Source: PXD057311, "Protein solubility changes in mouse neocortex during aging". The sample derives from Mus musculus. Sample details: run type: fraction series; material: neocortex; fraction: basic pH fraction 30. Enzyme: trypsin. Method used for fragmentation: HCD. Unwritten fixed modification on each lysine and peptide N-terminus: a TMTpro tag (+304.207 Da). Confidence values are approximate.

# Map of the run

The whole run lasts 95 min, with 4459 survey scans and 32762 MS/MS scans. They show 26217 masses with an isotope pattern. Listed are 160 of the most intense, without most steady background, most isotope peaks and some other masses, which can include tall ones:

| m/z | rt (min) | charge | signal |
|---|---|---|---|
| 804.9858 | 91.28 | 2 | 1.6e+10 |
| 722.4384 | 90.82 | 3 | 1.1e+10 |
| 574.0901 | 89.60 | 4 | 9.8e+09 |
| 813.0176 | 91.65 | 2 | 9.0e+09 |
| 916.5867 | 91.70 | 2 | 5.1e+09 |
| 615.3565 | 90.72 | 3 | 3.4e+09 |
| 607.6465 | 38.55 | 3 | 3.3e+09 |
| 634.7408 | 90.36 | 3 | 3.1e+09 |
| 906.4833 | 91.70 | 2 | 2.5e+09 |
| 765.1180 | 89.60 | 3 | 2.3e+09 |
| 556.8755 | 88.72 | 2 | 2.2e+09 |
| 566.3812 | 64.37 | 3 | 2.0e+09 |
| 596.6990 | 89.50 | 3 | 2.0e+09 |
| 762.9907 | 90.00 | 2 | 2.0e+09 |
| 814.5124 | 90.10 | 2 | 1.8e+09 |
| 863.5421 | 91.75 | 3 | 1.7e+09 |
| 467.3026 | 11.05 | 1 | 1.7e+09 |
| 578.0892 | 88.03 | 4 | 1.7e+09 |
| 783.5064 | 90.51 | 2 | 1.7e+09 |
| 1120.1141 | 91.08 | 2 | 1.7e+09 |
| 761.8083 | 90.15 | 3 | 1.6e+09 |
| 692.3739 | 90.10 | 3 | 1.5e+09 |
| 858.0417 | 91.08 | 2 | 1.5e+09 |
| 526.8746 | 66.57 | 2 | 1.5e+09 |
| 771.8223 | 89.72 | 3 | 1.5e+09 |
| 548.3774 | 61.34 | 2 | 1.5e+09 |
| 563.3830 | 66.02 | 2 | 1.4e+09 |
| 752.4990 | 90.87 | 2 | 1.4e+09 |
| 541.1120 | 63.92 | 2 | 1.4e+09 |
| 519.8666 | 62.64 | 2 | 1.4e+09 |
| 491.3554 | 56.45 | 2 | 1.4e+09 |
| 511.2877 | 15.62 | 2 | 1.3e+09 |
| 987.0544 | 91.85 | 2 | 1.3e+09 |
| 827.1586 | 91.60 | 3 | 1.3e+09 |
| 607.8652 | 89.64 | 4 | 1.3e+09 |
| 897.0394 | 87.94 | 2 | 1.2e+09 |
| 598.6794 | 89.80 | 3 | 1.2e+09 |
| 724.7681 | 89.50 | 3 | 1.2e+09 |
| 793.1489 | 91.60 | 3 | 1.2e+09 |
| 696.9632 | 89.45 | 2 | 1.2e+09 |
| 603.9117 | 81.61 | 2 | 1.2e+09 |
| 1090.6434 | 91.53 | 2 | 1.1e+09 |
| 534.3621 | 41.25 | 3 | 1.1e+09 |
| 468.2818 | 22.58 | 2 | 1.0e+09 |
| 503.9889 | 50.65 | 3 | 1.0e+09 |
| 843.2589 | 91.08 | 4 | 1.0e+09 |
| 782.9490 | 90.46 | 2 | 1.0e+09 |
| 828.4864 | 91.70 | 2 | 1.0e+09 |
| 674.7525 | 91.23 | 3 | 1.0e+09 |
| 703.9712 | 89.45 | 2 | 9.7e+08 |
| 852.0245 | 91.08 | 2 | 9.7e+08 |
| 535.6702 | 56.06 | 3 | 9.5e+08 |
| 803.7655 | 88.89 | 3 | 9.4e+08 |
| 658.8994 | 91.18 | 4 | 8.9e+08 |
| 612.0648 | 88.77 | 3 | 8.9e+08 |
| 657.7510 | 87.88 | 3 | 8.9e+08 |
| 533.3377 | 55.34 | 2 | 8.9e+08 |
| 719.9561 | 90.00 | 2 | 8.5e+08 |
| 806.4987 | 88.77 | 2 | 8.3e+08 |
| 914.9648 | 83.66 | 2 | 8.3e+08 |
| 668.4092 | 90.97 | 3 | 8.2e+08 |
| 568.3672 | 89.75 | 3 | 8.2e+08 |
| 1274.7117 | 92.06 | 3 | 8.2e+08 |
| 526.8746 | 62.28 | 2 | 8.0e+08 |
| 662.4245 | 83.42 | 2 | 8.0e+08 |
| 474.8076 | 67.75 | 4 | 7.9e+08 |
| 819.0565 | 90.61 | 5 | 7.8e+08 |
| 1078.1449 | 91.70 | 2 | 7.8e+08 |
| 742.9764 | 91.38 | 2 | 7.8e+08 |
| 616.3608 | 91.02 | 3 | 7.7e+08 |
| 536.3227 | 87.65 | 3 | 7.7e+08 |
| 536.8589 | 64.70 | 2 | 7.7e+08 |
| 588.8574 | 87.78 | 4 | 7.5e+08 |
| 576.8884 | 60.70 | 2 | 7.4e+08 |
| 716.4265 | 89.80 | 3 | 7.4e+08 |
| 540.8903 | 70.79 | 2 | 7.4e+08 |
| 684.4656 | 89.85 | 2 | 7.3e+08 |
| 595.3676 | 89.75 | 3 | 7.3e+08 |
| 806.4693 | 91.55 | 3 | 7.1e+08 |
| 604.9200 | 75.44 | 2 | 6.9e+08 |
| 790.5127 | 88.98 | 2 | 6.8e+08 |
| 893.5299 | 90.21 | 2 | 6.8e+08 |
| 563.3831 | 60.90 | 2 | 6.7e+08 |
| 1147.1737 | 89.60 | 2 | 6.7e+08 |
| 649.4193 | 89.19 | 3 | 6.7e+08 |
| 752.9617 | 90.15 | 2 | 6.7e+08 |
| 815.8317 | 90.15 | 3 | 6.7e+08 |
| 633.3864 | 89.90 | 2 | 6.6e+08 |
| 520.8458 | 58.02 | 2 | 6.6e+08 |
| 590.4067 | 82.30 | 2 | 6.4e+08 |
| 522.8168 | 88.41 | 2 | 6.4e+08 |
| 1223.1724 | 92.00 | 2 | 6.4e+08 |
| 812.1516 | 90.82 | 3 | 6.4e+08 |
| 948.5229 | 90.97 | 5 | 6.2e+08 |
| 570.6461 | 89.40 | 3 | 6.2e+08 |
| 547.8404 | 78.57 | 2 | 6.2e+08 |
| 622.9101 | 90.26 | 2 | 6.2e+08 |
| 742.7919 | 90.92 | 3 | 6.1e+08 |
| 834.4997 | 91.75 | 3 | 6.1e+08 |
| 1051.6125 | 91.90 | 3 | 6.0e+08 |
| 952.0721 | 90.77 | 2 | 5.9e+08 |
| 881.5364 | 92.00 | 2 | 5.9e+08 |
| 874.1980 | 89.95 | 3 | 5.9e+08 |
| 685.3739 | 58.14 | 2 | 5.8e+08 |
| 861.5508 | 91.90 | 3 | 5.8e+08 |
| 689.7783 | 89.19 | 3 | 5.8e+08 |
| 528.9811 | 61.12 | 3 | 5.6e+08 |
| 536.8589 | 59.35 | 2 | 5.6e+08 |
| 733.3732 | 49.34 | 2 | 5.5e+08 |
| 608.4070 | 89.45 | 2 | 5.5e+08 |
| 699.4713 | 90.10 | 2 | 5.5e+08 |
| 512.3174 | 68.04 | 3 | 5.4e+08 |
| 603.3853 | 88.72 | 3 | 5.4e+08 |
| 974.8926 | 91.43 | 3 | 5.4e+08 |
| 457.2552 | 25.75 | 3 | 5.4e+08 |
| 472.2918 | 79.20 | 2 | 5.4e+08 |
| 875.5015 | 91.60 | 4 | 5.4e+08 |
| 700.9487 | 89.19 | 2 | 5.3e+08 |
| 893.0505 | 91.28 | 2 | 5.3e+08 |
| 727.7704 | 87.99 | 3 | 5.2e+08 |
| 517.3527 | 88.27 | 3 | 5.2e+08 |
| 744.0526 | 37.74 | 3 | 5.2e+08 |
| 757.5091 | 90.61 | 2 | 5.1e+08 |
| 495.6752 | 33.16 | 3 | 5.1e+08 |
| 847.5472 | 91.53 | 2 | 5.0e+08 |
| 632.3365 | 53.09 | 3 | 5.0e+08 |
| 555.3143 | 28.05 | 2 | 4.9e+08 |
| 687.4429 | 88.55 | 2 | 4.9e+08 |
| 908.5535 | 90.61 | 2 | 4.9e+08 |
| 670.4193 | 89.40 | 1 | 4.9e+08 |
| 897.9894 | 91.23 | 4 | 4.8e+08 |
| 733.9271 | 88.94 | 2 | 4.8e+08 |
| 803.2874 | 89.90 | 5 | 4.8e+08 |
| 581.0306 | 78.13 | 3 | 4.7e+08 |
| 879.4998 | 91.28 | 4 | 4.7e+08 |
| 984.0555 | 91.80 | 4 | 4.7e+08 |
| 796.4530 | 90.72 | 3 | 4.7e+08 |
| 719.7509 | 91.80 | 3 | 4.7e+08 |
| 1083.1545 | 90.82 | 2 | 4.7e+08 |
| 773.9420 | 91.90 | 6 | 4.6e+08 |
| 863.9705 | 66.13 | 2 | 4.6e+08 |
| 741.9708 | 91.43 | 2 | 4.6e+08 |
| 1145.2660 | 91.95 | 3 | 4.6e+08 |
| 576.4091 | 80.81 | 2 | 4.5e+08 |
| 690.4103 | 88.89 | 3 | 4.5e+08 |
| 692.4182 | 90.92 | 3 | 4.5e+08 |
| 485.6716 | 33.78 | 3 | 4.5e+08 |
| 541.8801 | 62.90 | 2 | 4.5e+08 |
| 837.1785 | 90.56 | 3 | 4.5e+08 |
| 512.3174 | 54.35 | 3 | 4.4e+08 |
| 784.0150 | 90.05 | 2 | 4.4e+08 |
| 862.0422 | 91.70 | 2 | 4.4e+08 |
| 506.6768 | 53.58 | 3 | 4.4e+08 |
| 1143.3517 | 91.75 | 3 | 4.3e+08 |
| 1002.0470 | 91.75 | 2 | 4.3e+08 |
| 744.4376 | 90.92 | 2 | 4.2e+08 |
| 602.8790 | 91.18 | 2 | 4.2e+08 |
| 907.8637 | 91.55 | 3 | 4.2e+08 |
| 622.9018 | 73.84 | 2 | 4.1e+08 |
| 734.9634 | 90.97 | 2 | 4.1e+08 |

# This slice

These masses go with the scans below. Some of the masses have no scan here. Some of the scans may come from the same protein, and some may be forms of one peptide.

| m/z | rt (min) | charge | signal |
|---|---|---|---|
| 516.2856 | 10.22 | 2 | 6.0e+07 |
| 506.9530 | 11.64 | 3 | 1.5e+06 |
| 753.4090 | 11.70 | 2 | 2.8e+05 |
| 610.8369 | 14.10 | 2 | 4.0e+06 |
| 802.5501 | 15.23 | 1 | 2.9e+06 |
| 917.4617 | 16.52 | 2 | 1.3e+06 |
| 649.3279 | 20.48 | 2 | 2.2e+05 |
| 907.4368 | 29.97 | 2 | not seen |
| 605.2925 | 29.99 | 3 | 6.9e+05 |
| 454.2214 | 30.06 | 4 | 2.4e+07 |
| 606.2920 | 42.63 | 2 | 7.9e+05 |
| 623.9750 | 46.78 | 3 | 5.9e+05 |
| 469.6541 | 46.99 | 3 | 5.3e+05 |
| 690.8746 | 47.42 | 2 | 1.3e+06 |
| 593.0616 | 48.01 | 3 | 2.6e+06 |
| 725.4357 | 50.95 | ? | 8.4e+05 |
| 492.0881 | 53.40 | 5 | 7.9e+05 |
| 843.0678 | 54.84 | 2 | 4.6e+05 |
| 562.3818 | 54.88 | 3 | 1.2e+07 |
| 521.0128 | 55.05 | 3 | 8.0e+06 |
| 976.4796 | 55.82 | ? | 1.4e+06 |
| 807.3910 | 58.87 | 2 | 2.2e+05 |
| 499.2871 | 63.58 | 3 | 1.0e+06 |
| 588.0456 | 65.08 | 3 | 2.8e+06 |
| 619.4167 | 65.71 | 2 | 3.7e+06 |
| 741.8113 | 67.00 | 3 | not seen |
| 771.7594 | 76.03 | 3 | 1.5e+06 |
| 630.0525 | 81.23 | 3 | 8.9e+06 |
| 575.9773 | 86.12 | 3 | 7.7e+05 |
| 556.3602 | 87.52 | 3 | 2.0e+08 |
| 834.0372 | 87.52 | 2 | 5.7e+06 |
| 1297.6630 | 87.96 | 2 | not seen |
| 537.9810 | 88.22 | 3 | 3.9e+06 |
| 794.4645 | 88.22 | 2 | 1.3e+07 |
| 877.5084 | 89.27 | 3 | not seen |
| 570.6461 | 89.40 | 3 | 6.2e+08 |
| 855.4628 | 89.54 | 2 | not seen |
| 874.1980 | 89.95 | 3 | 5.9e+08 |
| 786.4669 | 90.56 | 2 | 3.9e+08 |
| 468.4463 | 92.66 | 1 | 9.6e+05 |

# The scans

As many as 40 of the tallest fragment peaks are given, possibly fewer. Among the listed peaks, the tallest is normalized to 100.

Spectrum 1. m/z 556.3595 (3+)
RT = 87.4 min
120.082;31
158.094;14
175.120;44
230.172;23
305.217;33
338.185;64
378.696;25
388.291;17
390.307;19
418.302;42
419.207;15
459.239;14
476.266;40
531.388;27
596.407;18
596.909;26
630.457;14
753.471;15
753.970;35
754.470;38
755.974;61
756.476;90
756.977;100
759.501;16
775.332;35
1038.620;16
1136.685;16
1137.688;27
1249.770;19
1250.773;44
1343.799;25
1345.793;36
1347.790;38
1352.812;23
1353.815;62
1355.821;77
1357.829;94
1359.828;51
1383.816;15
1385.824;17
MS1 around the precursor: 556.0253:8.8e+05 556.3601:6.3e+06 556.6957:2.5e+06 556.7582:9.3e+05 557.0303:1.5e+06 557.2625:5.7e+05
Fragment annotation: [(120.08, "imm F"), (158.09, "y1-NH3"), (175.12, "y1"), (305.22, "intact tag"), (390.31, "a1"), (418.30, "b1"), (459.24, "y4-NH3"), (476.27, "y4"), (531.39, "b2"), (596.41, "b5++"), (630.46, "b3"), (759.50, "b4"), (1136.69, "y7"), (1249.77, "y8")]
Potential peptides:
* IIVEKPFGR	99%
Protein: Glucose-6-phosphate 1-dehydrogenase X (G6pdx, Q00612) (or a close relative)

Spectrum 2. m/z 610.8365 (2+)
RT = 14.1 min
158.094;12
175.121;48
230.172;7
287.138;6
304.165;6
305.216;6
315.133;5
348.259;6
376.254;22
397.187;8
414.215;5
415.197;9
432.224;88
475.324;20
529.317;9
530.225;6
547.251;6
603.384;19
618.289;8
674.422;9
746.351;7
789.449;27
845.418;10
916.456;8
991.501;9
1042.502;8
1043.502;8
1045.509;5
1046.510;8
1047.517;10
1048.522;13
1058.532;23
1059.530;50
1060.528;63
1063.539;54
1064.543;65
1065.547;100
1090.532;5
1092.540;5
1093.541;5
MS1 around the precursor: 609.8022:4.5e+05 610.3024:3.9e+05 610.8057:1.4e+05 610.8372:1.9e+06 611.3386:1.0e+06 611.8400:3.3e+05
Fragment annotation: [(158.09, "y1-NH3"), (175.12, "y1"), (287.14, "y2-NH3"), (304.17, "y2"), (305.22, "intact tag"), (315.13, "int QAD"), (348.26, "a1"), (376.25, "b1"), (414.22, "y3-H2O"), (415.20, "y3-NH3"), (432.22, "y3"), (475.32, "b2"), (530.23, "y4-NH3"), (547.25, "y4"), (603.38, "b3"), (618.29, "y5"), (674.42, "b4"), (746.35, "y6"), (789.45, "b5"), (845.42, "y7")]
Potential peptides:
* AVQADQER	99%
Protein: Leucine-rich repeat-containing protein 59 (Lrrc59, Q922Q8)

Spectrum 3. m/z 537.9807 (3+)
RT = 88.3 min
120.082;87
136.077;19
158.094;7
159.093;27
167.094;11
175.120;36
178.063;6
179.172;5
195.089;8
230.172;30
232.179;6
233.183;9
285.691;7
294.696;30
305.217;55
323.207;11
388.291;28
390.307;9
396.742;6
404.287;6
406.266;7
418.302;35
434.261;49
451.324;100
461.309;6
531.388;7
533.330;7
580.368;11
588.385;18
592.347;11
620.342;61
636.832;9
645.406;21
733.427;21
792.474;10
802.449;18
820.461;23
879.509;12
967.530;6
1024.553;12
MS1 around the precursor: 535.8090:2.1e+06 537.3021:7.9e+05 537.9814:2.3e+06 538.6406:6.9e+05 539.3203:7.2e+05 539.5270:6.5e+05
Fragment annotation: [(120.08, "imm F"), (159.09, "imm W"), (167.09, "int GH-CO"), (195.09, "int GH"), (294.70, "y2++"), (305.22, "intact tag"), (323.21, "y3++"), (396.74, "y4++"), (406.27, "a1"), (434.26, "b1"), (451.32, "y1"), (588.39, "y2"), (592.35, "a2"), (620.34, "b2"), (645.41, "y3"), (733.43, "b3"), (792.47, "y4"), (802.45, "b4-H2O"), (820.46, "b4"), (879.51, "y5"), (967.53, "b5"), (1024.55, "b6")]
Potential peptides:
* EWLSFGHK	85%
* EWISFGHK	15%
The sequence fits with Ile and with Leu.
Protein: Myotubularin-related protein 13 (Sbf2, E9PXF8) (or a close relative)

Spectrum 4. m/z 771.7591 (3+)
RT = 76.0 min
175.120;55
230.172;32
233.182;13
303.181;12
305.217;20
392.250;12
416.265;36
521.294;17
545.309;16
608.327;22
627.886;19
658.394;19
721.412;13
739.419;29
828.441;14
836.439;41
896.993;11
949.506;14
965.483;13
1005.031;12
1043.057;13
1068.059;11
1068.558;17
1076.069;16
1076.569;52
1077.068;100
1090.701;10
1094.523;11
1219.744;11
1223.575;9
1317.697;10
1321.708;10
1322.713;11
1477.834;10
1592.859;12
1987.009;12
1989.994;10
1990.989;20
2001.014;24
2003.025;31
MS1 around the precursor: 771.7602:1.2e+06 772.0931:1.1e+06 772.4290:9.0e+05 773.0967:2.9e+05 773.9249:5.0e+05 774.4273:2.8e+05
Fragment annotation: [(175.12, "y1"), (303.18, "y2"), (305.22, "intact tag"), (392.25, "b1"), (416.27, "y3"), (521.29, "b2"), (545.31, "y4"), (608.33, "b3"), (658.39, "y5"), (721.41, "b4"), (739.42, "y9++"), (828.44, "b9++"), (836.44, "b5"), (896.99, "y12++"), (949.51, "b11++"), (965.48, "b6"), (1090.70, "y6"), (1094.52, "b7"), (1219.74, "y7"), (1223.58, "b8"), (1477.83, "y9"), (1592.86, "y10")]
Potential peptides:
* SESLDEEEKLELQR	99%
Protein: cAMP-regulated phosphoprotein 21 (Arpp21, Q9DCB4)

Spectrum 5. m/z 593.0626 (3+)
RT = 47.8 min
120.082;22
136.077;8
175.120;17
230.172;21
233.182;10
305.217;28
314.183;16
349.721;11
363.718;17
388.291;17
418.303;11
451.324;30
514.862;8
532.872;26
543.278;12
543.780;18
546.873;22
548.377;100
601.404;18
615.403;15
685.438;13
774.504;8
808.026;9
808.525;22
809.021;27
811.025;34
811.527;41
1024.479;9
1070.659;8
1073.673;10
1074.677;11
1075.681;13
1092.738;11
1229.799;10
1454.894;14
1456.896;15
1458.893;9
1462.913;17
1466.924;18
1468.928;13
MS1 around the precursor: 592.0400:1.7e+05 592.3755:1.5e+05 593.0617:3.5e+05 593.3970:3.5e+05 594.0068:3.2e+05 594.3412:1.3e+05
Fragment annotation: [(305.22, "intact tag"), (418.30, "b1"), (451.32, "y1"), (546.87, "b4++"), (548.38, "y2"), (615.40, "b5++"), (685.44, "y3"), (1092.74, "b4"), (1229.80, "b5")]
Potential peptides:
* LKLEHPK	98%
Protein: [Pyruvate dehydrogenase [acetyl-transferring]]-phosphatase 1, mitochondrial (Pdp1, Q3UV70)

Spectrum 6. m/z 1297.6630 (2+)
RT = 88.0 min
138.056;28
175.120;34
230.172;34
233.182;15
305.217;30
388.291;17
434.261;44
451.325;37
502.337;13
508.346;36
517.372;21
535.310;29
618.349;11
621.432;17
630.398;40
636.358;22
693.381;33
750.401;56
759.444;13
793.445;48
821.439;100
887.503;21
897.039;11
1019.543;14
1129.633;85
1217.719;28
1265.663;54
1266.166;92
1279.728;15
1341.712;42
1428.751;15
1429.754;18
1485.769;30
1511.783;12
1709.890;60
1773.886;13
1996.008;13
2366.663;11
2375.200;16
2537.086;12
Fragment annotation: [(175.12, "y1"), (305.22, "intact tag"), (434.26, "b1"), (502.34, "y4"), (535.31, "b2"), (618.35, "b3-H2O"), (630.40, "y5"), (636.36, "b3"), (693.38, "b4"), (750.40, "b5"), (759.44, "y6"), (793.45, "a6"), (821.44, "b6"), (887.50, "y7"), (1019.54, "b8"), (1129.63, "y9"), (1265.66, "parent-CH4SO++"), (1266.17, "parent-CH4SO++ M+1"), (1341.71, "y11"), (1428.75, "y12"), (1429.75, "y12 M+1"), (1511.78, "y13-CH4SO"), (1709.89, "y15-CH4SO"), (1773.89, "y15"), (1996.01, "y19-CH4SO")]
Potential peptides:
* ETTGGAPTM[+15.9949]SPDLEQEQLTIR	99%
Protein: Reticulon-3 (Rtn3, Q9ES97)

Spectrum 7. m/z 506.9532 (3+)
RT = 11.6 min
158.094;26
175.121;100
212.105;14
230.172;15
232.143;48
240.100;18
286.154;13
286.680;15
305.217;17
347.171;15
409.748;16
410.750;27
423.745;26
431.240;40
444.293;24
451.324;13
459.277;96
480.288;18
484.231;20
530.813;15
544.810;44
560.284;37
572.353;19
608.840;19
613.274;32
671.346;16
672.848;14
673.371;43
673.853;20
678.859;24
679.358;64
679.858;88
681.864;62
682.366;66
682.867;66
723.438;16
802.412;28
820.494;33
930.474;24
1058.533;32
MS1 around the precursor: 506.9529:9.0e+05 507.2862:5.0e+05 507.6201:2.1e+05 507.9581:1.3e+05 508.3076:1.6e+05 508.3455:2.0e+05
Fragment annotation: [(158.09, "y1-NH3"), (175.12, "y1"), (286.15, "y2-NH3"), (286.68, "b2-NH3++"), (305.22, "intact tag"), (423.75, "b4++"), (431.24, "y3"), (480.29, "b5++"), (544.81, "b6++"), (560.28, "y4"), (572.35, "b2-NH3"), (608.84, "b7++"), (673.37, "y5"), (802.41, "y6"), (930.47, "y7"), (1058.53, "y8")]
Potential peptides:
* RQQELEQQR	99%
Protein: Histone deacetylase 5 (Hdac5, Q9Z2V6)

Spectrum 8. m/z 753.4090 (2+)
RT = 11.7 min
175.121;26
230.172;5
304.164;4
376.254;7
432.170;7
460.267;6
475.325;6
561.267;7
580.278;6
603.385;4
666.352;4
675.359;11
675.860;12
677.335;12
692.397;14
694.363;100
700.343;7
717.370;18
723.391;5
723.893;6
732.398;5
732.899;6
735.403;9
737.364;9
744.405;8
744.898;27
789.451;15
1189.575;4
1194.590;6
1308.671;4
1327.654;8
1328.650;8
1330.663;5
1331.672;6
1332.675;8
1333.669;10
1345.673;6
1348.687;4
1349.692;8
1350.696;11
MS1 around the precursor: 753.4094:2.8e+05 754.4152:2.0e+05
Relative to scan 2, this peptide measures about 285.14 Da heavier. Shared peaks include that scan's b1, b2, b3, b5, y1 and y2. Shifted by that mass: that scan's y3 to 717.37 (y5 here).
Fragment annotation: [(175.12, "y1"), (304.16, "y2"), (376.25, "b1"), (460.27, "y3"), (475.33, "b2"), (603.39, "b3"), (666.35, "b9++"), (700.34, "y5-NH3"), (717.37, "y5"), (744.41, "parent-H2O++"), (744.90, "parent-NH3++"), (789.45, "b5")]
Potential peptides:
* AVQADQERER	99%
Protein: Leucine-rich repeat-containing protein 59 (Lrrc59, Q922Q8)

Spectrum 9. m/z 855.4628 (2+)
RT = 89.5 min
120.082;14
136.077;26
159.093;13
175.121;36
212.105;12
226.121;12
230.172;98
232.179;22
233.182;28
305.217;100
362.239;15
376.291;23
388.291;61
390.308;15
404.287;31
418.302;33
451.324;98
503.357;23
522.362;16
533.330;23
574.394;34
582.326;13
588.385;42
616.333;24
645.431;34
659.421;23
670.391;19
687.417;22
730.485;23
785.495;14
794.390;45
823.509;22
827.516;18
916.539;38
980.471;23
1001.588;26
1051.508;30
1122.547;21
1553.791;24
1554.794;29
Fragment annotation: [(159.09, "imm W"), (305.22, "intact tag"), (362.24, "b1"), (451.32, "y1"), (588.39, "y2"), (659.42, "y3"), (794.39, "b4"), (916.54, "y5"), (980.47, "b5"), (1051.51, "b6"), (1122.55, "b7")]
Potential peptides:
* GWMDWAAHK	99%
Protein: Protein NDRG2 (Ndrg2, Q9QYG0)

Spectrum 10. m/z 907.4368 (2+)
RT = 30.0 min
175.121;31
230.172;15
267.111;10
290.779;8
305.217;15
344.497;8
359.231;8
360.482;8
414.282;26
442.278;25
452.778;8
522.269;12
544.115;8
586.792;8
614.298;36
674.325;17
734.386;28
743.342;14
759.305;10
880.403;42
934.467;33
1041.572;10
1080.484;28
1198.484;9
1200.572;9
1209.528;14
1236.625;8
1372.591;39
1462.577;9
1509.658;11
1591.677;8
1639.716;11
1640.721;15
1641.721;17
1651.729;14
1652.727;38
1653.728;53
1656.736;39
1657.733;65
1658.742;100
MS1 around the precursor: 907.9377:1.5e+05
Fragment annotation: [(175.12, "y1"), (267.11, "int EH"), (305.22, "intact tag"), (414.28, "a1"), (442.28, "b1"), (614.30, "y4"), (674.33, "b8++"), (734.39, "b3"), (743.34, "y5"), (880.40, "y6"), (934.47, "b5"), (1080.48, "y8"), (1200.57, "b7"), (1209.53, "y9"), (1372.59, "y10")]
Potential peptides:
* HYEAEHEFYER	99%
Protein: EPM2A-interacting protein 1 (Epm2aip1, Q8VEH5)

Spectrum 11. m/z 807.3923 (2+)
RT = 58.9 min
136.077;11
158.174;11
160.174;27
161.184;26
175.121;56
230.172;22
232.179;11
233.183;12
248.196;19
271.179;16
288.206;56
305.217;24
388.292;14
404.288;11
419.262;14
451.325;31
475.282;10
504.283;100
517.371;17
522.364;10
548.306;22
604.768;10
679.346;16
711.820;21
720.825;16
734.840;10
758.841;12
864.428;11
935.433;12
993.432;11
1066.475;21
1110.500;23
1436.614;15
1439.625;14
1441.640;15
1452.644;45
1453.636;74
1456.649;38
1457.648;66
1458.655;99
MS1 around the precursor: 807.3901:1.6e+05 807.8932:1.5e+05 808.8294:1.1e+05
Fragment annotation: [(175.12, "y1"), (271.18, "y2-NH3"), (288.21, "y2"), (305.22, "intact tag"), (419.26, "b1"), (504.28, "y4"), (548.31, "b2"), (679.35, "b3"), (864.43, "b5"), (935.43, "y8"), (1066.48, "y9"), (1110.50, "b7")]
Potential peptides:
* NEMQGMDSELR	99%
Protein: Endoribonuclease Dicer (Dicer1, Q8R418)

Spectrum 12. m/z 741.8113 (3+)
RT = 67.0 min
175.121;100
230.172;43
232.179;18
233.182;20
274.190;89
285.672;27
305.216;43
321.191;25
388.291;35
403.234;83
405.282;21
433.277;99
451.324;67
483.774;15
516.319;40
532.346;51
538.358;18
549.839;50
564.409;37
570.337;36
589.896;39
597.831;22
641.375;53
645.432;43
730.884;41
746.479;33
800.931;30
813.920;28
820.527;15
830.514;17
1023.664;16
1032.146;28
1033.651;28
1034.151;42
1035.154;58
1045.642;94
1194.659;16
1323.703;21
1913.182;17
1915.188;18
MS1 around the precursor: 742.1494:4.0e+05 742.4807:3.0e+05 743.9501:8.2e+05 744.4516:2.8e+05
Fragment annotation: [(305.22, "intact tag"), (405.28, "a1"), (433.28, "b1"), (451.32, "y1"), (532.35, "b2"), (564.41, "y2"), (589.90, "b5++"), (645.43, "b3"), (746.48, "b4"), (820.53, "y4"), (830.51, "b9++"), (1045.64, "y6")]
Potential peptides:
* QVLTKPQQQIK	99%
Protein: Zinc finger protein 532 (Znf532, Q6NXK2)

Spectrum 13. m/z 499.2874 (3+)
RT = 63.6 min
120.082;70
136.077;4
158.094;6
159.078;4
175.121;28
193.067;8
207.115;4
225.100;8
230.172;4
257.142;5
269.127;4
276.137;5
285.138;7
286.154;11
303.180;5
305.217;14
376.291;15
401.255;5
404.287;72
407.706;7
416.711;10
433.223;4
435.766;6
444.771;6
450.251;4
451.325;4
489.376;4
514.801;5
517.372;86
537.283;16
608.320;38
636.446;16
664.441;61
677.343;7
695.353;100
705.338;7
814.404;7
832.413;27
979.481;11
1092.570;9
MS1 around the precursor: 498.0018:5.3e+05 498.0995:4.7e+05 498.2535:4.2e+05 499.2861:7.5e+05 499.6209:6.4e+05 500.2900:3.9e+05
Fragment annotation: [(120.08, "imm F"), (158.09, "y1-NH3"), (159.08, "int SA"), (175.12, "y1"), (225.10, "int HS"), (257.14, "int FH-CO"), (276.14, "int FQ"), (285.14, "int FH"), (286.15, "y2-NH3"), (303.18, "y2"), (305.22, "intact tag"), (376.29, "a1"), (401.26, "b4++"), (404.29, "b1"), (407.71, "y7-H2O++"), (416.71, "y7++"), (433.22, "y3-NH3"), (435.77, "b5-H2O++"), (444.77, "b5++"), (450.25, "y3"), (489.38, "a2"), (514.80, "b7-H2O++"), (517.37, "b2"), (537.28, "y4"), (608.32, "y5"), (636.45, "a3"), (664.44, "b3"), (677.34, "y6-H2O"), (695.35, "y6"), (814.40, "y7-H2O"), (832.41, "y7"), (979.48, "y8"), (1092.57, "y9")]
Potential peptides:
* VLFHSASFQR	99%
Protein: Myotubularin-related protein 13 (Sbf2, E9PXF8)

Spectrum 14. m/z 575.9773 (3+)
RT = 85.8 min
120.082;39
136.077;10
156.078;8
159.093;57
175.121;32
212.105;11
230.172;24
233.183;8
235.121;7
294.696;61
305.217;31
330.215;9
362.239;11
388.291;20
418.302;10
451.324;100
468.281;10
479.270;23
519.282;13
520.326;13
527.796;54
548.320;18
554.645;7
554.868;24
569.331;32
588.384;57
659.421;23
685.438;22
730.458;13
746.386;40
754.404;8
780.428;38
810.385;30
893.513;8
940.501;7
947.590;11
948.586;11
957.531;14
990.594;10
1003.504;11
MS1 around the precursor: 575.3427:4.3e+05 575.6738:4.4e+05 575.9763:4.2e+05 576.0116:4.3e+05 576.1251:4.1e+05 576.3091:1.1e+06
Against scan 9, the neutral mass is about 16.00 Da heavier. The peaks in common include scan 9's b1, y1, y2 and y3. Moved by the same mass: that scan's b4 to 810.39.
Fragment annotation: [(159.09, "imm W"), (294.70, "y2++"), (305.22, "intact tag"), (330.22, "y3++"), (362.24, "b1"), (451.32, "y1"), (520.33, "a2"), (548.32, "b2"), (554.65, "parent-CH4SO+++"), (588.38, "y2"), (659.42, "y3"), (730.46, "y4"), (746.39, "b4-CH4SO"), (810.39, "b4"), (1003.50, "b6-CH4SO")]
Potential peptides:
* GWM[+15.9949]DWAAHK	99%
Protein: Protein NDRG2 (Ndrg2, Q9QYG0)

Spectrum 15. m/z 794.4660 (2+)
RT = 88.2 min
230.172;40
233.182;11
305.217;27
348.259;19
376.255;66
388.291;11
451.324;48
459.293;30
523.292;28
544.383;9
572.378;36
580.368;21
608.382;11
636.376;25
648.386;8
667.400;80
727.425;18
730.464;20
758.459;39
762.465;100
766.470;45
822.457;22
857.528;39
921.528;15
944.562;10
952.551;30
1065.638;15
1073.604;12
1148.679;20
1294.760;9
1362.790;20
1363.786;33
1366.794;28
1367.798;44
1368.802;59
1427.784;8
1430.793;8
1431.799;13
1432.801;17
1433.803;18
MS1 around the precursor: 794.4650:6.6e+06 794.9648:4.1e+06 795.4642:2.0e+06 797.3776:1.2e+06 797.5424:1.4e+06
Fragment annotation: [(305.22, "intact tag"), (348.26, "a1"), (376.26, "b1"), (451.32, "y1"), (459.29, "b2-CH4SO"), (523.29, "b2"), (572.38, "b3-CH4SO"), (580.37, "y2"), (608.38, "a3"), (636.38, "b3"), (667.40, "y3"), (758.46, "b4-CH4SO"), (762.47, "parent-CH4SO++"), (766.47, "y4"), (822.46, "b4"), (857.53, "b5-CH4SO"), (921.53, "b5"), (944.56, "b6-CH4SO"), (952.55, "y5"), (1065.64, "y6"), (1073.60, "b7-CH4SO"), (1148.68, "y7-CH4SO")]
Potential peptides:
* AM[+15.9949]LWVSEK	99%
Protein: ATP-dependent 6-phosphofructokinase, liver type (Pfkl, P12382)

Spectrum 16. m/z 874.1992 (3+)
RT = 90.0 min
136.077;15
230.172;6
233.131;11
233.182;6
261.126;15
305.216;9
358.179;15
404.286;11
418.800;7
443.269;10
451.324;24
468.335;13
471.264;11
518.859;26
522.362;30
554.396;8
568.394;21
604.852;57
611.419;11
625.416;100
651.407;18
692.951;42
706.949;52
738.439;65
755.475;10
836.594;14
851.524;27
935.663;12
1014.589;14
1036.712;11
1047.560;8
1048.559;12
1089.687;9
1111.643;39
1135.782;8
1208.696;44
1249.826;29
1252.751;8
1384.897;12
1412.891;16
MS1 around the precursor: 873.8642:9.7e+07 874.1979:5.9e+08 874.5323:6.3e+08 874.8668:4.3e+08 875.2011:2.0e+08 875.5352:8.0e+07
Fragment annotation: [(136.08, "imm Y"), (233.13, "int YP-CO"), (261.13, "int YP"), (305.22, "intact tag"), (358.18, "int YPP"), (404.29, "b1"), (418.80, "b2++"), (451.32, "y1"), (468.34, "b3++"), (471.26, "int PPYI"), (518.86, "b4++"), (522.36, "y2"), (568.39, "b5++"), (604.85, "y8++"), (625.42, "b6++"), (651.41, "y3"), (706.95, "b7++"), (738.44, "y4"), (755.48, "b8++"), (836.59, "b2"), (851.52, "y5"), (935.66, "b3"), (1014.59, "y6"), (1036.71, "b4"), (1111.64, "y7"), (1135.78, "b5"), (1208.70, "y8"), (1249.83, "b6"), (1384.90, "a7"), (1412.89, "b7")]
Potential peptides:
* VKVTVNYPPYISEAK	99%
Protein: Neurotrimin (Ntm, Q99PJ0)

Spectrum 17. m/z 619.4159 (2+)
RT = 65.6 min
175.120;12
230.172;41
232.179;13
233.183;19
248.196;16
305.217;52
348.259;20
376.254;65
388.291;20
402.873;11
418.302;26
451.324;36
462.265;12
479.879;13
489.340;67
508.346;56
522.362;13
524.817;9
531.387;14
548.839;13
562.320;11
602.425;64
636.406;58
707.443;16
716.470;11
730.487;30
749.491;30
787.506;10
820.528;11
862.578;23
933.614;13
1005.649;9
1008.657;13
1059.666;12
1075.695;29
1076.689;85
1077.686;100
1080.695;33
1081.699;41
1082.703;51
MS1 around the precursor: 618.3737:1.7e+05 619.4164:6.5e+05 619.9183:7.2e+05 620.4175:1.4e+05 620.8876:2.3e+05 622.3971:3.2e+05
Fragment annotation: [(305.22, "intact tag"), (418.30, "b1"), (451.32, "y1"), (508.35, "y2"), (531.39, "b2"), (602.43, "b3"), (636.41, "y4"), (707.44, "y5"), (730.49, "b5"), (787.51, "b6"), (820.53, "y6")]
Potential peptides:
* ILAAGGK	90%
Protein: TBC1 domain family member 31 (Tbc1d31, Q6NXY1)

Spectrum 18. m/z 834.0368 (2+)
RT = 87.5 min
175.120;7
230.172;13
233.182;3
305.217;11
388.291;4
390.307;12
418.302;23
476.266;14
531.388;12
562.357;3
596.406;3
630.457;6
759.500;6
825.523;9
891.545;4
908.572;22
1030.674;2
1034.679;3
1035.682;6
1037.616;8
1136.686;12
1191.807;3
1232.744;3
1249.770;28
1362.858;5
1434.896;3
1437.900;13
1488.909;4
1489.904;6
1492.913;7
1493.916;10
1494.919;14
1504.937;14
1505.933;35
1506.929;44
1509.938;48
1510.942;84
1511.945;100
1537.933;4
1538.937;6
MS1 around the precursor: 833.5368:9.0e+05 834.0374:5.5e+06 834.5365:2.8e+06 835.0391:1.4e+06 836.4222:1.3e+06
The same neutral mass as scan 1, at another charge and at about the same time. Shared peaks include that scan's b2, b3, b4, b5++, y1, y4, y7 and y8.
Fragment annotation: [(175.12, "y1"), (305.22, "intact tag"), (390.31, "a1"), (418.30, "b1"), (476.27, "y4"), (531.39, "b2"), (596.41, "b5++"), (630.46, "b3"), (759.50, "b4"), (825.52, "parent-NH3++"), (891.55, "y5-NH3"), (908.57, "y5"), (1037.62, "y6"), (1136.69, "y7"), (1191.81, "b5"), (1232.74, "y8-NH3"), (1249.77, "y8")]
Potential peptides:
* IIVEKPFGR	99%
Protein: Glucose-6-phosphate 1-dehydrogenase X (G6pdx, Q00612) (or a close relative)

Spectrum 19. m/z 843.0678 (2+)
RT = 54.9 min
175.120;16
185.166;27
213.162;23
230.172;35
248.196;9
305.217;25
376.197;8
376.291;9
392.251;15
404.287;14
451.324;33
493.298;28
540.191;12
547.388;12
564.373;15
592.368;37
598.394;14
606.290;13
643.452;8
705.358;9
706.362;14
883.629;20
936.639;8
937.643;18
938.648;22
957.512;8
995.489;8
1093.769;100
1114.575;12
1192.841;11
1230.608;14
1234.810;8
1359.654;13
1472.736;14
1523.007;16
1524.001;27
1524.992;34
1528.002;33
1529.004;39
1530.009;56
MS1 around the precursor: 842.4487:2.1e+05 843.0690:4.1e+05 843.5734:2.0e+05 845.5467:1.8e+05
Fragment annotation: [(305.22, "intact tag"), (392.25, "b1"), (451.32, "y1"), (493.30, "b2"), (547.39, "y4++"), (564.37, "a3"), (592.37, "b3"), (643.45, "int PLK"), (883.63, "y2"), (1093.77, "y4"), (1192.84, "y5"), (1234.81, "b6")]
Potential peptides:
* STVPLKK	98%
Protein: Maspardin (Spg21, Q9CQC8)

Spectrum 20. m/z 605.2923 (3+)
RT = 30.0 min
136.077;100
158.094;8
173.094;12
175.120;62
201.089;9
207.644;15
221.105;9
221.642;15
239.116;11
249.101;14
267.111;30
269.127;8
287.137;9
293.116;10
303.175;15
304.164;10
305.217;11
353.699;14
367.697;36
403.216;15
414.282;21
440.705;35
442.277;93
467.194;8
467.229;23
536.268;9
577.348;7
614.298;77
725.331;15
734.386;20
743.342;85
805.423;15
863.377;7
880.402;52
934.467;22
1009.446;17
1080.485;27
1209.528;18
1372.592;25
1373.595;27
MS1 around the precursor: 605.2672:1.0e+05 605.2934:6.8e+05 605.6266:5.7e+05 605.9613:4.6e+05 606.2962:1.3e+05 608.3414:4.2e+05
The same neutral mass as scan 10, at another charge and at about the same time. The peaks in common include scan 10's b5, y1, y4, y5, y6, y8, y9 and y10.
Fragment annotation: [(136.08, "imm Y"), (158.09, "y1-NH3"), (173.09, "int EA-CO"), (175.12, "y1"), (201.09, "int EA"), (221.64, "b1++"), (239.12, "int EH-CO"), (249.10, "int EH-H2O"), (267.11, "int EH"), (287.14, "y2-NH3"), (293.12, "int YE"), (303.18, "b2++"), (304.16, "y2"), (305.22, "intact tag"), (367.70, "b3++"), (403.22, "b4++"), (414.28, "a1"), (440.71, "y6++"), (442.28, "b1"), (467.19, "int EAEH"), (467.23, "y3"), (536.27, "b6++"), (577.35, "a2"), (614.30, "y4"), (725.33, "y5-H2O"), (734.39, "b3"), (743.34, "y5"), (805.42, "b4"), (863.38, "y6-NH3"), (880.40, "y6"), (934.47, "b5"), (1009.45, "y7"), (1080.49, "y8"), (1209.53, "y9"), (1372.59, "y10"), (1373.60, "y10 M+1")]
Potential peptides:
* HYEAEHEFYER	99%
Protein: EPM2A-interacting protein 1 (Epm2aip1, Q8VEH5)

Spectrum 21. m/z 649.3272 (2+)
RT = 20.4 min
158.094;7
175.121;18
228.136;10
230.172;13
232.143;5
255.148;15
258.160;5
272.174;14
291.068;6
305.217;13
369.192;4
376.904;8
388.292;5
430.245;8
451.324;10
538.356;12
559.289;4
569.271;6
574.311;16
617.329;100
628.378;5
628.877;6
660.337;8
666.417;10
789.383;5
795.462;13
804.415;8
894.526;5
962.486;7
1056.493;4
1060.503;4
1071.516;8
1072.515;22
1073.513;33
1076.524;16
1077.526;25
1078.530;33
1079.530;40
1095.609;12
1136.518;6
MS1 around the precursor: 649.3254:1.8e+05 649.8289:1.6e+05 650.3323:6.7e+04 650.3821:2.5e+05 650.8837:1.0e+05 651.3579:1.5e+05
Fragment annotation: [(158.09, "y1-NH3"), (175.12, "y1"), (255.15, "y2-NH3"), (272.17, "y2"), (305.22, "intact tag"), (430.25, "y4"), (559.29, "y5"), (617.33, "parent-CH4SO++"), (660.34, "y6"), (789.38, "y7"), (804.42, "b5-CH4SO"), (962.49, "b7-CH4SO")]
Potential peptides:
* GM[+15.9949]ETEASPR	90%
Protein: Rho guanine nucleotide exchange factor TIAM1 (Tiam1, Q60610)

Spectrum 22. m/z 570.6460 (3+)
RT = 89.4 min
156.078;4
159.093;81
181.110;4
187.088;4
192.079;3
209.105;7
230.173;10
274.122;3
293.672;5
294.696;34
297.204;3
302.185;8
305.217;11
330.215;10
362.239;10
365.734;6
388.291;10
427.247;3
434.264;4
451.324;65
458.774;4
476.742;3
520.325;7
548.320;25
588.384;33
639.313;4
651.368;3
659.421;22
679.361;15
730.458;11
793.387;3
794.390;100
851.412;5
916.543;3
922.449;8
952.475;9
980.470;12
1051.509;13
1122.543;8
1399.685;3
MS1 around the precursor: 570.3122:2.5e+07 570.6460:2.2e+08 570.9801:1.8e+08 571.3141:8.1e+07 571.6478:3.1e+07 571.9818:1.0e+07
Same neutral mass as scan 9, in a different charge state and at about the same time. The peaks in common include that scan's b4, b5, b6, b7, y1, y2, y3 and y5.
Fragment annotation: [(159.09, "imm W"), (181.11, "int AH-CO"), (209.11, "int AH"), (294.70, "y2++"), (305.22, "intact tag"), (330.22, "y3++"), (362.24, "b1"), (365.73, "y4++"), (451.32, "y1"), (458.77, "y5++"), (520.33, "a2"), (548.32, "b2"), (588.38, "y2"), (651.37, "a3"), (659.42, "y3"), (679.36, "b3"), (730.46, "y4"), (794.39, "b4"), (916.54, "y5"), (952.48, "a5"), (980.47, "b5"), (1051.51, "b6"), (1122.54, "b7")]
Potential peptides:
* GWMDWAAHK	99%
Protein: Protein NDRG2 (Ndrg2, Q9QYG0)

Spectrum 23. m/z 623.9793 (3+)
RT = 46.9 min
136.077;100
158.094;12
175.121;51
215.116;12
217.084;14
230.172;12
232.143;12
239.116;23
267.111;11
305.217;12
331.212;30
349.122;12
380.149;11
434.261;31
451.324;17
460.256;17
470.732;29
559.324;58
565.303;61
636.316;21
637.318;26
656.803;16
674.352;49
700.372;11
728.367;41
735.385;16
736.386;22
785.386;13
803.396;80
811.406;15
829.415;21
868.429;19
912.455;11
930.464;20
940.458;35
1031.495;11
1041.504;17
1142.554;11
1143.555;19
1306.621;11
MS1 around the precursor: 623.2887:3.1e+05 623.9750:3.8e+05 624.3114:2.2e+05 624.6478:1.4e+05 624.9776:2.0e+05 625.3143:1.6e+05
Fragment annotation: [(136.08, "imm Y"), (158.09, "y1-NH3"), (175.12, "y1"), (215.12, "y2-NH3"), (232.14, "y2"), (239.12, "int TH"), (267.11, "int HE"), (305.22, "intact tag"), (331.21, "y3"), (434.26, "b1"), (460.26, "y4"), (470.73, "y8++"), (559.32, "y5"), (565.30, "b2"), (674.35, "y6"), (700.37, "a3"), (728.37, "b3"), (785.39, "y7-H2O"), (803.40, "y7"), (811.41, "b4-H2O"), (829.42, "b4"), (912.46, "b5-H2O"), (930.46, "b5"), (940.46, "y8"), (1041.50, "y9"), (1142.55, "y10")]
Potential peptides:
* EMYTTHEDVEVGR	99%
Protein: Chondroitin sulfate synthase 1 (Chsy1, Q6ZQ11) (or a close relative)

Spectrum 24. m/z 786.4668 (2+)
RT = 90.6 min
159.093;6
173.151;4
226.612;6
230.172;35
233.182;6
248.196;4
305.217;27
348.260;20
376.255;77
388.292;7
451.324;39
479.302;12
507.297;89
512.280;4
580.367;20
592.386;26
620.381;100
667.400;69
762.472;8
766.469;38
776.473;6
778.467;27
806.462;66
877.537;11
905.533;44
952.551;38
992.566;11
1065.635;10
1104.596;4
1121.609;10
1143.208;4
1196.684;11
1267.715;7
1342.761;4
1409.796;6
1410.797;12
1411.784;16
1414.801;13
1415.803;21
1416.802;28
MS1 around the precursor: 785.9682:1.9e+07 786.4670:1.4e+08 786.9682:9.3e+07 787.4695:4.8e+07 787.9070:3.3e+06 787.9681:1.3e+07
Relative to scan 15, this peptide measures about 16.00 Da lighter. Shared peaks include that scan's b1, y1, y2, y3, y4, y5 and y6. Moved by the same mass: scan 15's b2 to 507.30, b3 to 620.38, b4 to 806.46, b5 to 905.53.
Fragment annotation: [(159.09, "imm W"), (305.22, "intact tag"), (348.26, "a1"), (376.26, "b1"), (451.32, "y1"), (479.30, "a2"), (507.30, "b2"), (580.37, "y2"), (592.39, "a3"), (620.38, "b3"), (667.40, "y3"), (766.47, "y4"), (778.47, "a4"), (806.46, "b4"), (877.54, "a5"), (905.53, "b5"), (952.55, "y5"), (992.57, "b6"), (1065.64, "y6"), (1121.61, "b7"), (1196.68, "y7")]
Potential peptides:
* AMLWVSEK	99%
Protein: ATP-dependent 6-phosphofructokinase, liver type (Pfkl, P12382)

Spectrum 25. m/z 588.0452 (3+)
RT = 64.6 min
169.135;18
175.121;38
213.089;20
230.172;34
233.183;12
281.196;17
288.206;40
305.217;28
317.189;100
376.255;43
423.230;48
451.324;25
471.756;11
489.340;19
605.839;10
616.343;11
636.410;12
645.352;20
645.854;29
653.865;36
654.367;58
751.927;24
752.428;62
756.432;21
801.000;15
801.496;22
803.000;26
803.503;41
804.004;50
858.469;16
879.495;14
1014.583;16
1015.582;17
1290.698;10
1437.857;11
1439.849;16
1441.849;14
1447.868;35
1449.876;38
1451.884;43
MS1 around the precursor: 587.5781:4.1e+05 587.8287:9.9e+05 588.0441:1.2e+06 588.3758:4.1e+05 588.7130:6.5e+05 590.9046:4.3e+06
Fragment annotation: [(305.22, "intact tag"), (376.26, "b1"), (451.32, "y1"), (489.34, "b2"), (636.41, "b3"), (879.50, "b5")]
Potential peptides:
* AIFQDKK	90%
Protein: Thiosulfate sulfurtransferase (Tst, P52196)

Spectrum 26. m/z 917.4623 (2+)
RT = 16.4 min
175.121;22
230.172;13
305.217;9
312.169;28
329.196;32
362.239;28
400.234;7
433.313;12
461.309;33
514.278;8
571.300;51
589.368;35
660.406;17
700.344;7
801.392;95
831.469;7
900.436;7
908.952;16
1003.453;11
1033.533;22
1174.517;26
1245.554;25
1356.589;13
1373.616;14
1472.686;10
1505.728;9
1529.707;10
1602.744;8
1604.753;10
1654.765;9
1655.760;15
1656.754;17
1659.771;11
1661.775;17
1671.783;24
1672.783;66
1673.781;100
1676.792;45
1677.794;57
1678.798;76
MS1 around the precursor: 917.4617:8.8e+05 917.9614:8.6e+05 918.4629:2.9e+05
Fragment annotation: [(175.12, "y1"), (305.22, "intact tag"), (312.17, "y3-NH3"), (329.20, "y3"), (362.24, "b1"), (433.31, "a2"), (461.31, "b2"), (514.28, "y5"), (571.30, "y6"), (589.37, "b3"), (660.41, "b4"), (700.34, "y7"), (801.39, "y8"), (831.47, "b6"), (908.95, "parent-NH3++"), (1003.45, "y10"), (1033.53, "b8"), (1174.52, "y12"), (1245.55, "y13"), (1356.59, "y14-NH3"), (1373.62, "y14"), (1472.69, "y15"), (1505.73, "b13")]
Potential peptides:
* GVQAGNSDTEGGQPGR	99%
Protein: Apoptotic chromatin condensation inducer in the nucleus (Acin1, Q9JIX8)

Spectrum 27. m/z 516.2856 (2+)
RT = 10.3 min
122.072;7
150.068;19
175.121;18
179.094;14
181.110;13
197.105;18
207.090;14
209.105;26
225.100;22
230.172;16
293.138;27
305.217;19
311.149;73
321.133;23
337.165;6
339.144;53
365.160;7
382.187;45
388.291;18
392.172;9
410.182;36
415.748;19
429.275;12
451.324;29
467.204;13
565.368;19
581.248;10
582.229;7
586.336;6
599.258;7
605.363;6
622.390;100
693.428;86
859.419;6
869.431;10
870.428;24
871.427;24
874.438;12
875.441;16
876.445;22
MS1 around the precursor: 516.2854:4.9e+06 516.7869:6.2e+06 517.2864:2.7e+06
Fragment annotation: [(175.12, "y1"), (305.22, "intact tag"), (586.34, "b3")]
Potential peptides:
* HGSAAER	90%
Protein: Splicing factor 3B subunit 4 (Sf3b4, Q8QZY9)

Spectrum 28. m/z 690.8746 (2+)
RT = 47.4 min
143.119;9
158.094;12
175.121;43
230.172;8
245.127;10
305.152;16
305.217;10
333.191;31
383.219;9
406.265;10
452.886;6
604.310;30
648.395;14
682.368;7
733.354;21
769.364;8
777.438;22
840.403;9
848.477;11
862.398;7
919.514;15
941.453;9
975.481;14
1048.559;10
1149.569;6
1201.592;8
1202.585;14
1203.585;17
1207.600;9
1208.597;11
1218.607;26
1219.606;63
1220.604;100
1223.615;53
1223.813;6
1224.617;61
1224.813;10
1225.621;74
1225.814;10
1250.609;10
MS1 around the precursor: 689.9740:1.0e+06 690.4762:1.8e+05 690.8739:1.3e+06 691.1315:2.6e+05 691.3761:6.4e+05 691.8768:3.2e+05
Fragment annotation: [(158.09, "y1-NH3"), (175.12, "y1"), (245.13, "y2-NH3"), (305.22, "intact tag"), (333.19, "y3"), (406.27, "b1"), (604.31, "y6"), (648.40, "b3"), (733.35, "y7"), (777.44, "b4"), (848.48, "b5"), (862.40, "y8"), (919.51, "b6"), (975.48, "y9"), (1048.56, "b7")]
Potential peptides:
* TLEEAAEASR	99%
Protein: Probable splicing factor YJU2B (Yju2b, Q9D516)

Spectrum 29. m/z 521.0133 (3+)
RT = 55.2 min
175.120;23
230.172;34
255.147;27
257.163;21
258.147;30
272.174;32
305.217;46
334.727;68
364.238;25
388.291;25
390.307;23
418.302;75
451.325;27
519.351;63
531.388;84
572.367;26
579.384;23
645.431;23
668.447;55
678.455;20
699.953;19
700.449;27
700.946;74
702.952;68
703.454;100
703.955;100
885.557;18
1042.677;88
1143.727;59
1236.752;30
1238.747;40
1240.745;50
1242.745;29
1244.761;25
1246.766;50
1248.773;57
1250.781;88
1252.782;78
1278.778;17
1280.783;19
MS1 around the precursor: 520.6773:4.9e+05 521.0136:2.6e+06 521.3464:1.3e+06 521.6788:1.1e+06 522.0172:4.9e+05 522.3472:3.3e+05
Fragment annotation: [(175.12, "y1"), (255.15, "y2-NH3"), (272.17, "y2"), (305.22, "intact tag"), (390.31, "a1"), (418.30, "b1"), (519.35, "b2"), (572.37, "y7++"), (645.43, "b6++"), (1042.68, "y6"), (1143.73, "y7")]
Potential peptides:
* ITPIQKPR	98%
Protein: SWI/SNF-related matrix-associated actin-dependent regulator of chromatin subfamily A member 4 (Smarca4, Q3TKT4)

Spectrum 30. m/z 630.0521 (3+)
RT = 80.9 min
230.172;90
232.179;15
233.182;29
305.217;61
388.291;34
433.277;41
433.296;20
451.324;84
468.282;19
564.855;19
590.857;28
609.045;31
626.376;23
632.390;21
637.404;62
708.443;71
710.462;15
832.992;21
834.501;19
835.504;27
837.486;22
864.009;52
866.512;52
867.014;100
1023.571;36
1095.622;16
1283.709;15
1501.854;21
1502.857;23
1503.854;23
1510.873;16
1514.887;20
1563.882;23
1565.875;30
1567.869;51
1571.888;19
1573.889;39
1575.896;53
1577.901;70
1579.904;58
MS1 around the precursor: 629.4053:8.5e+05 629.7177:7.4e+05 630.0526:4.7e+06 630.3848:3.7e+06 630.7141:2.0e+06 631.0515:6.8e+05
Fragment annotation: [(305.22, "intact tag"), (433.28, "b1"), (433.30, "b2++"), (451.32, "y1"), (590.86, "b4++"), (626.38, "b5++"), (637.40, "y2"), (708.44, "y3"), (837.49, "y4"), (1023.57, "y5")]
Potential peptides:
* QKWEAWK	99%
Protein: Acyl-CoA-binding domain-containing protein 6 (Acbd6, Q9D061)

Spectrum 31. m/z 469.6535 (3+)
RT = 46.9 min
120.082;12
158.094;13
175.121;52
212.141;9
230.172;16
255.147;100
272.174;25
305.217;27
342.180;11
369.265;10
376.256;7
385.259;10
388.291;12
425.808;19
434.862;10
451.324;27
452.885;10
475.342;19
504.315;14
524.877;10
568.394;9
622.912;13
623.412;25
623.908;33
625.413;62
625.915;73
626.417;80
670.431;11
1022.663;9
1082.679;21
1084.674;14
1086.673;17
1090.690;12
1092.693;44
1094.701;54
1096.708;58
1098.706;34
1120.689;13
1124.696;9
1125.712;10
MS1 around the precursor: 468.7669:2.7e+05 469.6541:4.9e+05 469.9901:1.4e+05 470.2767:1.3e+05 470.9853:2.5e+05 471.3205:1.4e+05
Fragment annotation: [(158.09, "y1-NH3"), (175.12, "y1"), (255.15, "y2-NH3"), (272.17, "y2"), (305.22, "intact tag"), (342.18, "y3-NH3"), (369.27, "b1++"), (425.81, "b2++"), (475.34, "b3++"), (524.88, "b4++"), (568.39, "b5++"), (670.43, "y6")]
Potential peptides:
* KLVVSPR	99%
Protein: Complement factor H (Cfh, P06909)

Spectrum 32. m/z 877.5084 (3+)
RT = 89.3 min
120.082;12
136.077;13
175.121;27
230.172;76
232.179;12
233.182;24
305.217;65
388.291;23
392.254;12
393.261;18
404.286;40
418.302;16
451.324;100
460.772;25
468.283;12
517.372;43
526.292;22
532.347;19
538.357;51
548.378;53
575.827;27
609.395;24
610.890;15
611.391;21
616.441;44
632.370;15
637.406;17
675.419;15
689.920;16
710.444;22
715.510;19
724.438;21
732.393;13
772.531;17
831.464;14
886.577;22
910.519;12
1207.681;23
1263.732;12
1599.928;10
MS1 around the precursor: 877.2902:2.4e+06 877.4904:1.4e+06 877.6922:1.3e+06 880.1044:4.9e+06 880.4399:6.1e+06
Fragment annotation: [(305.22, "intact tag"), (451.32, "y1"), (610.89, "b5++"), (611.39, "b5++ M+1"), (637.41, "y2"), (724.44, "y3"), (910.52, "y4")]
Potential peptides:
* KLQNQVNGTEWSWK	90%
Protein: Exportin-1 (Xpo1, Q6P5F9)

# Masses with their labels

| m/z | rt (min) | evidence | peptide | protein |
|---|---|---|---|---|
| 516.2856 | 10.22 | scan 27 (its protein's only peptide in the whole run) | HGSAAER | Sf3b4 (rests on one peptide) |
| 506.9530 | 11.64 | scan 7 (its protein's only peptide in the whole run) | RQQELEQQR | Hdac5 (rests on one peptide) |
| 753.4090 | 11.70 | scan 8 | AVQADQERER | Lrrc59 |
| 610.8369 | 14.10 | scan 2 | AVQADQER | Lrrc59 |
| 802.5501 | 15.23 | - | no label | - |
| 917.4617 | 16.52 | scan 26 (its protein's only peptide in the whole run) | GVQAGNSDTEGGQPGR | Acin1 (rests on one peptide) |
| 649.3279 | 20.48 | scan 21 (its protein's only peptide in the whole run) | GM[+15.9949]ETEASPR | Tiam1 (rests on one peptide) |
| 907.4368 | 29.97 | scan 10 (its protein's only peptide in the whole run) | HYEAEHEFYER | Epm2aip1 (rests on one peptide) |
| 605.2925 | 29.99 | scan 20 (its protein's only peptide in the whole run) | HYEAEHEFYER | Epm2aip1 (rests on one peptide) |
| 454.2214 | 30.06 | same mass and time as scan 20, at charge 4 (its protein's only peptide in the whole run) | HYEAEHEFYER | Epm2aip1 (rests on one peptide) |
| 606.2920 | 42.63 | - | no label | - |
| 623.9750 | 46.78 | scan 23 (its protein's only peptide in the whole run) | EMYTTHEDVEVGR | Chsy1 (or a close relative) (rests on one peptide) |
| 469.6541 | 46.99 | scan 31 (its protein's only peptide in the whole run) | KLVVSPR | Cfh (rests on one peptide) |
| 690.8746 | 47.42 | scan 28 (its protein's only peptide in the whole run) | TLEEAAEASR | Yju2b (rests on one peptide) |
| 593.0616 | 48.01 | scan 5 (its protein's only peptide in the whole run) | LKLEHPK | Pdp1 (rests on one peptide) |
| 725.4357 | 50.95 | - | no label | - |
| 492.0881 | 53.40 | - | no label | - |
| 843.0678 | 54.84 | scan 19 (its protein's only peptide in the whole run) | STVPLKK | Spg21 (rests on one peptide) |
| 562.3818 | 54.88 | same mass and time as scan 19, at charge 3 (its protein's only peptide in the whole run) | STVPLKK | Spg21 (rests on one peptide) |
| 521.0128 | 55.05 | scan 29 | ITPIQKPR | Smarca4 |
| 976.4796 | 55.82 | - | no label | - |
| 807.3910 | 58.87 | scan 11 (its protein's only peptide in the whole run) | NEMQGMDSELR | Dicer1 (rests on one peptide) |
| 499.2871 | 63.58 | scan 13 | VLFHSASFQR | Sbf2 |
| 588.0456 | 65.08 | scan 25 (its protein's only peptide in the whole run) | AIFQDKK | Tst (rests on one peptide) |
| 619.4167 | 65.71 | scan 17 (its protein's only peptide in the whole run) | ILAAGGK | Tbc1d31 (rests on one peptide) |
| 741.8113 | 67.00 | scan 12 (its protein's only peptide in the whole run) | QVLTKPQQQIK | Znf532 (rests on one peptide) |
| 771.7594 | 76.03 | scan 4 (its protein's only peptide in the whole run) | SESLDEEEKLELQR | Arpp21 (rests on one peptide) |
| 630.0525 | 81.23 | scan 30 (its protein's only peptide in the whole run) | QKWEAWK | Acbd6 (rests on one peptide) |
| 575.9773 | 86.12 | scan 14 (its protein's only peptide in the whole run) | GWM[+15.9949]DWAAHK | Ndrg2 (rests on one peptide) |
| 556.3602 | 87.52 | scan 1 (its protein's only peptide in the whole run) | IIVEKPFGR | G6pdx (or a close relative) (rests on one peptide) |
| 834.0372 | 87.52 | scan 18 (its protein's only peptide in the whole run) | IIVEKPFGR | G6pdx (or a close relative) (rests on one peptide) |
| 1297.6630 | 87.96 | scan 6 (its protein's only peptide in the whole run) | ETTGGAPTM[+15.9949]SPDLEQEQLTIR | Rtn3 (rests on one peptide) |
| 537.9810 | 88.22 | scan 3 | EWLSFGHK | Sbf2 (or a close relative) |
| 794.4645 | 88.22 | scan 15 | AM[+15.9949]LWVSEK | Pfkl |
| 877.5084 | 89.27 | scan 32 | KLQNQVNGTEWSWK | Xpo1 |
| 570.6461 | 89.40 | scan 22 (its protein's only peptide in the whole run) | GWMDWAAHK | Ndrg2 (rests on one peptide) |
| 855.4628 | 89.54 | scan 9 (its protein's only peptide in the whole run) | GWMDWAAHK | Ndrg2 (rests on one peptide) |
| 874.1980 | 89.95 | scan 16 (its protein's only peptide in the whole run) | VKVTVNYPPYISEAK | Ntm (rests on one peptide) |
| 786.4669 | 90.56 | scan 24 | AMLWVSEK | Pfkl |
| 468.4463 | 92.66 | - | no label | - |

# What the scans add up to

- Scans 2 and 8: 2 peptides of Leucine-rich repeat-containing protein 59 (Lrrc59, Q922Q8). These scans cover residues 150-159 of its 307 residues.
- Scans 3 and 13: 2 peptides of Myotubularin-related protein 13 (Sbf2, E9PXF8). These scans cover residues 224-233 and 1468-1475 of its 1872 residues. 1 of the peptides could also come from a close relative.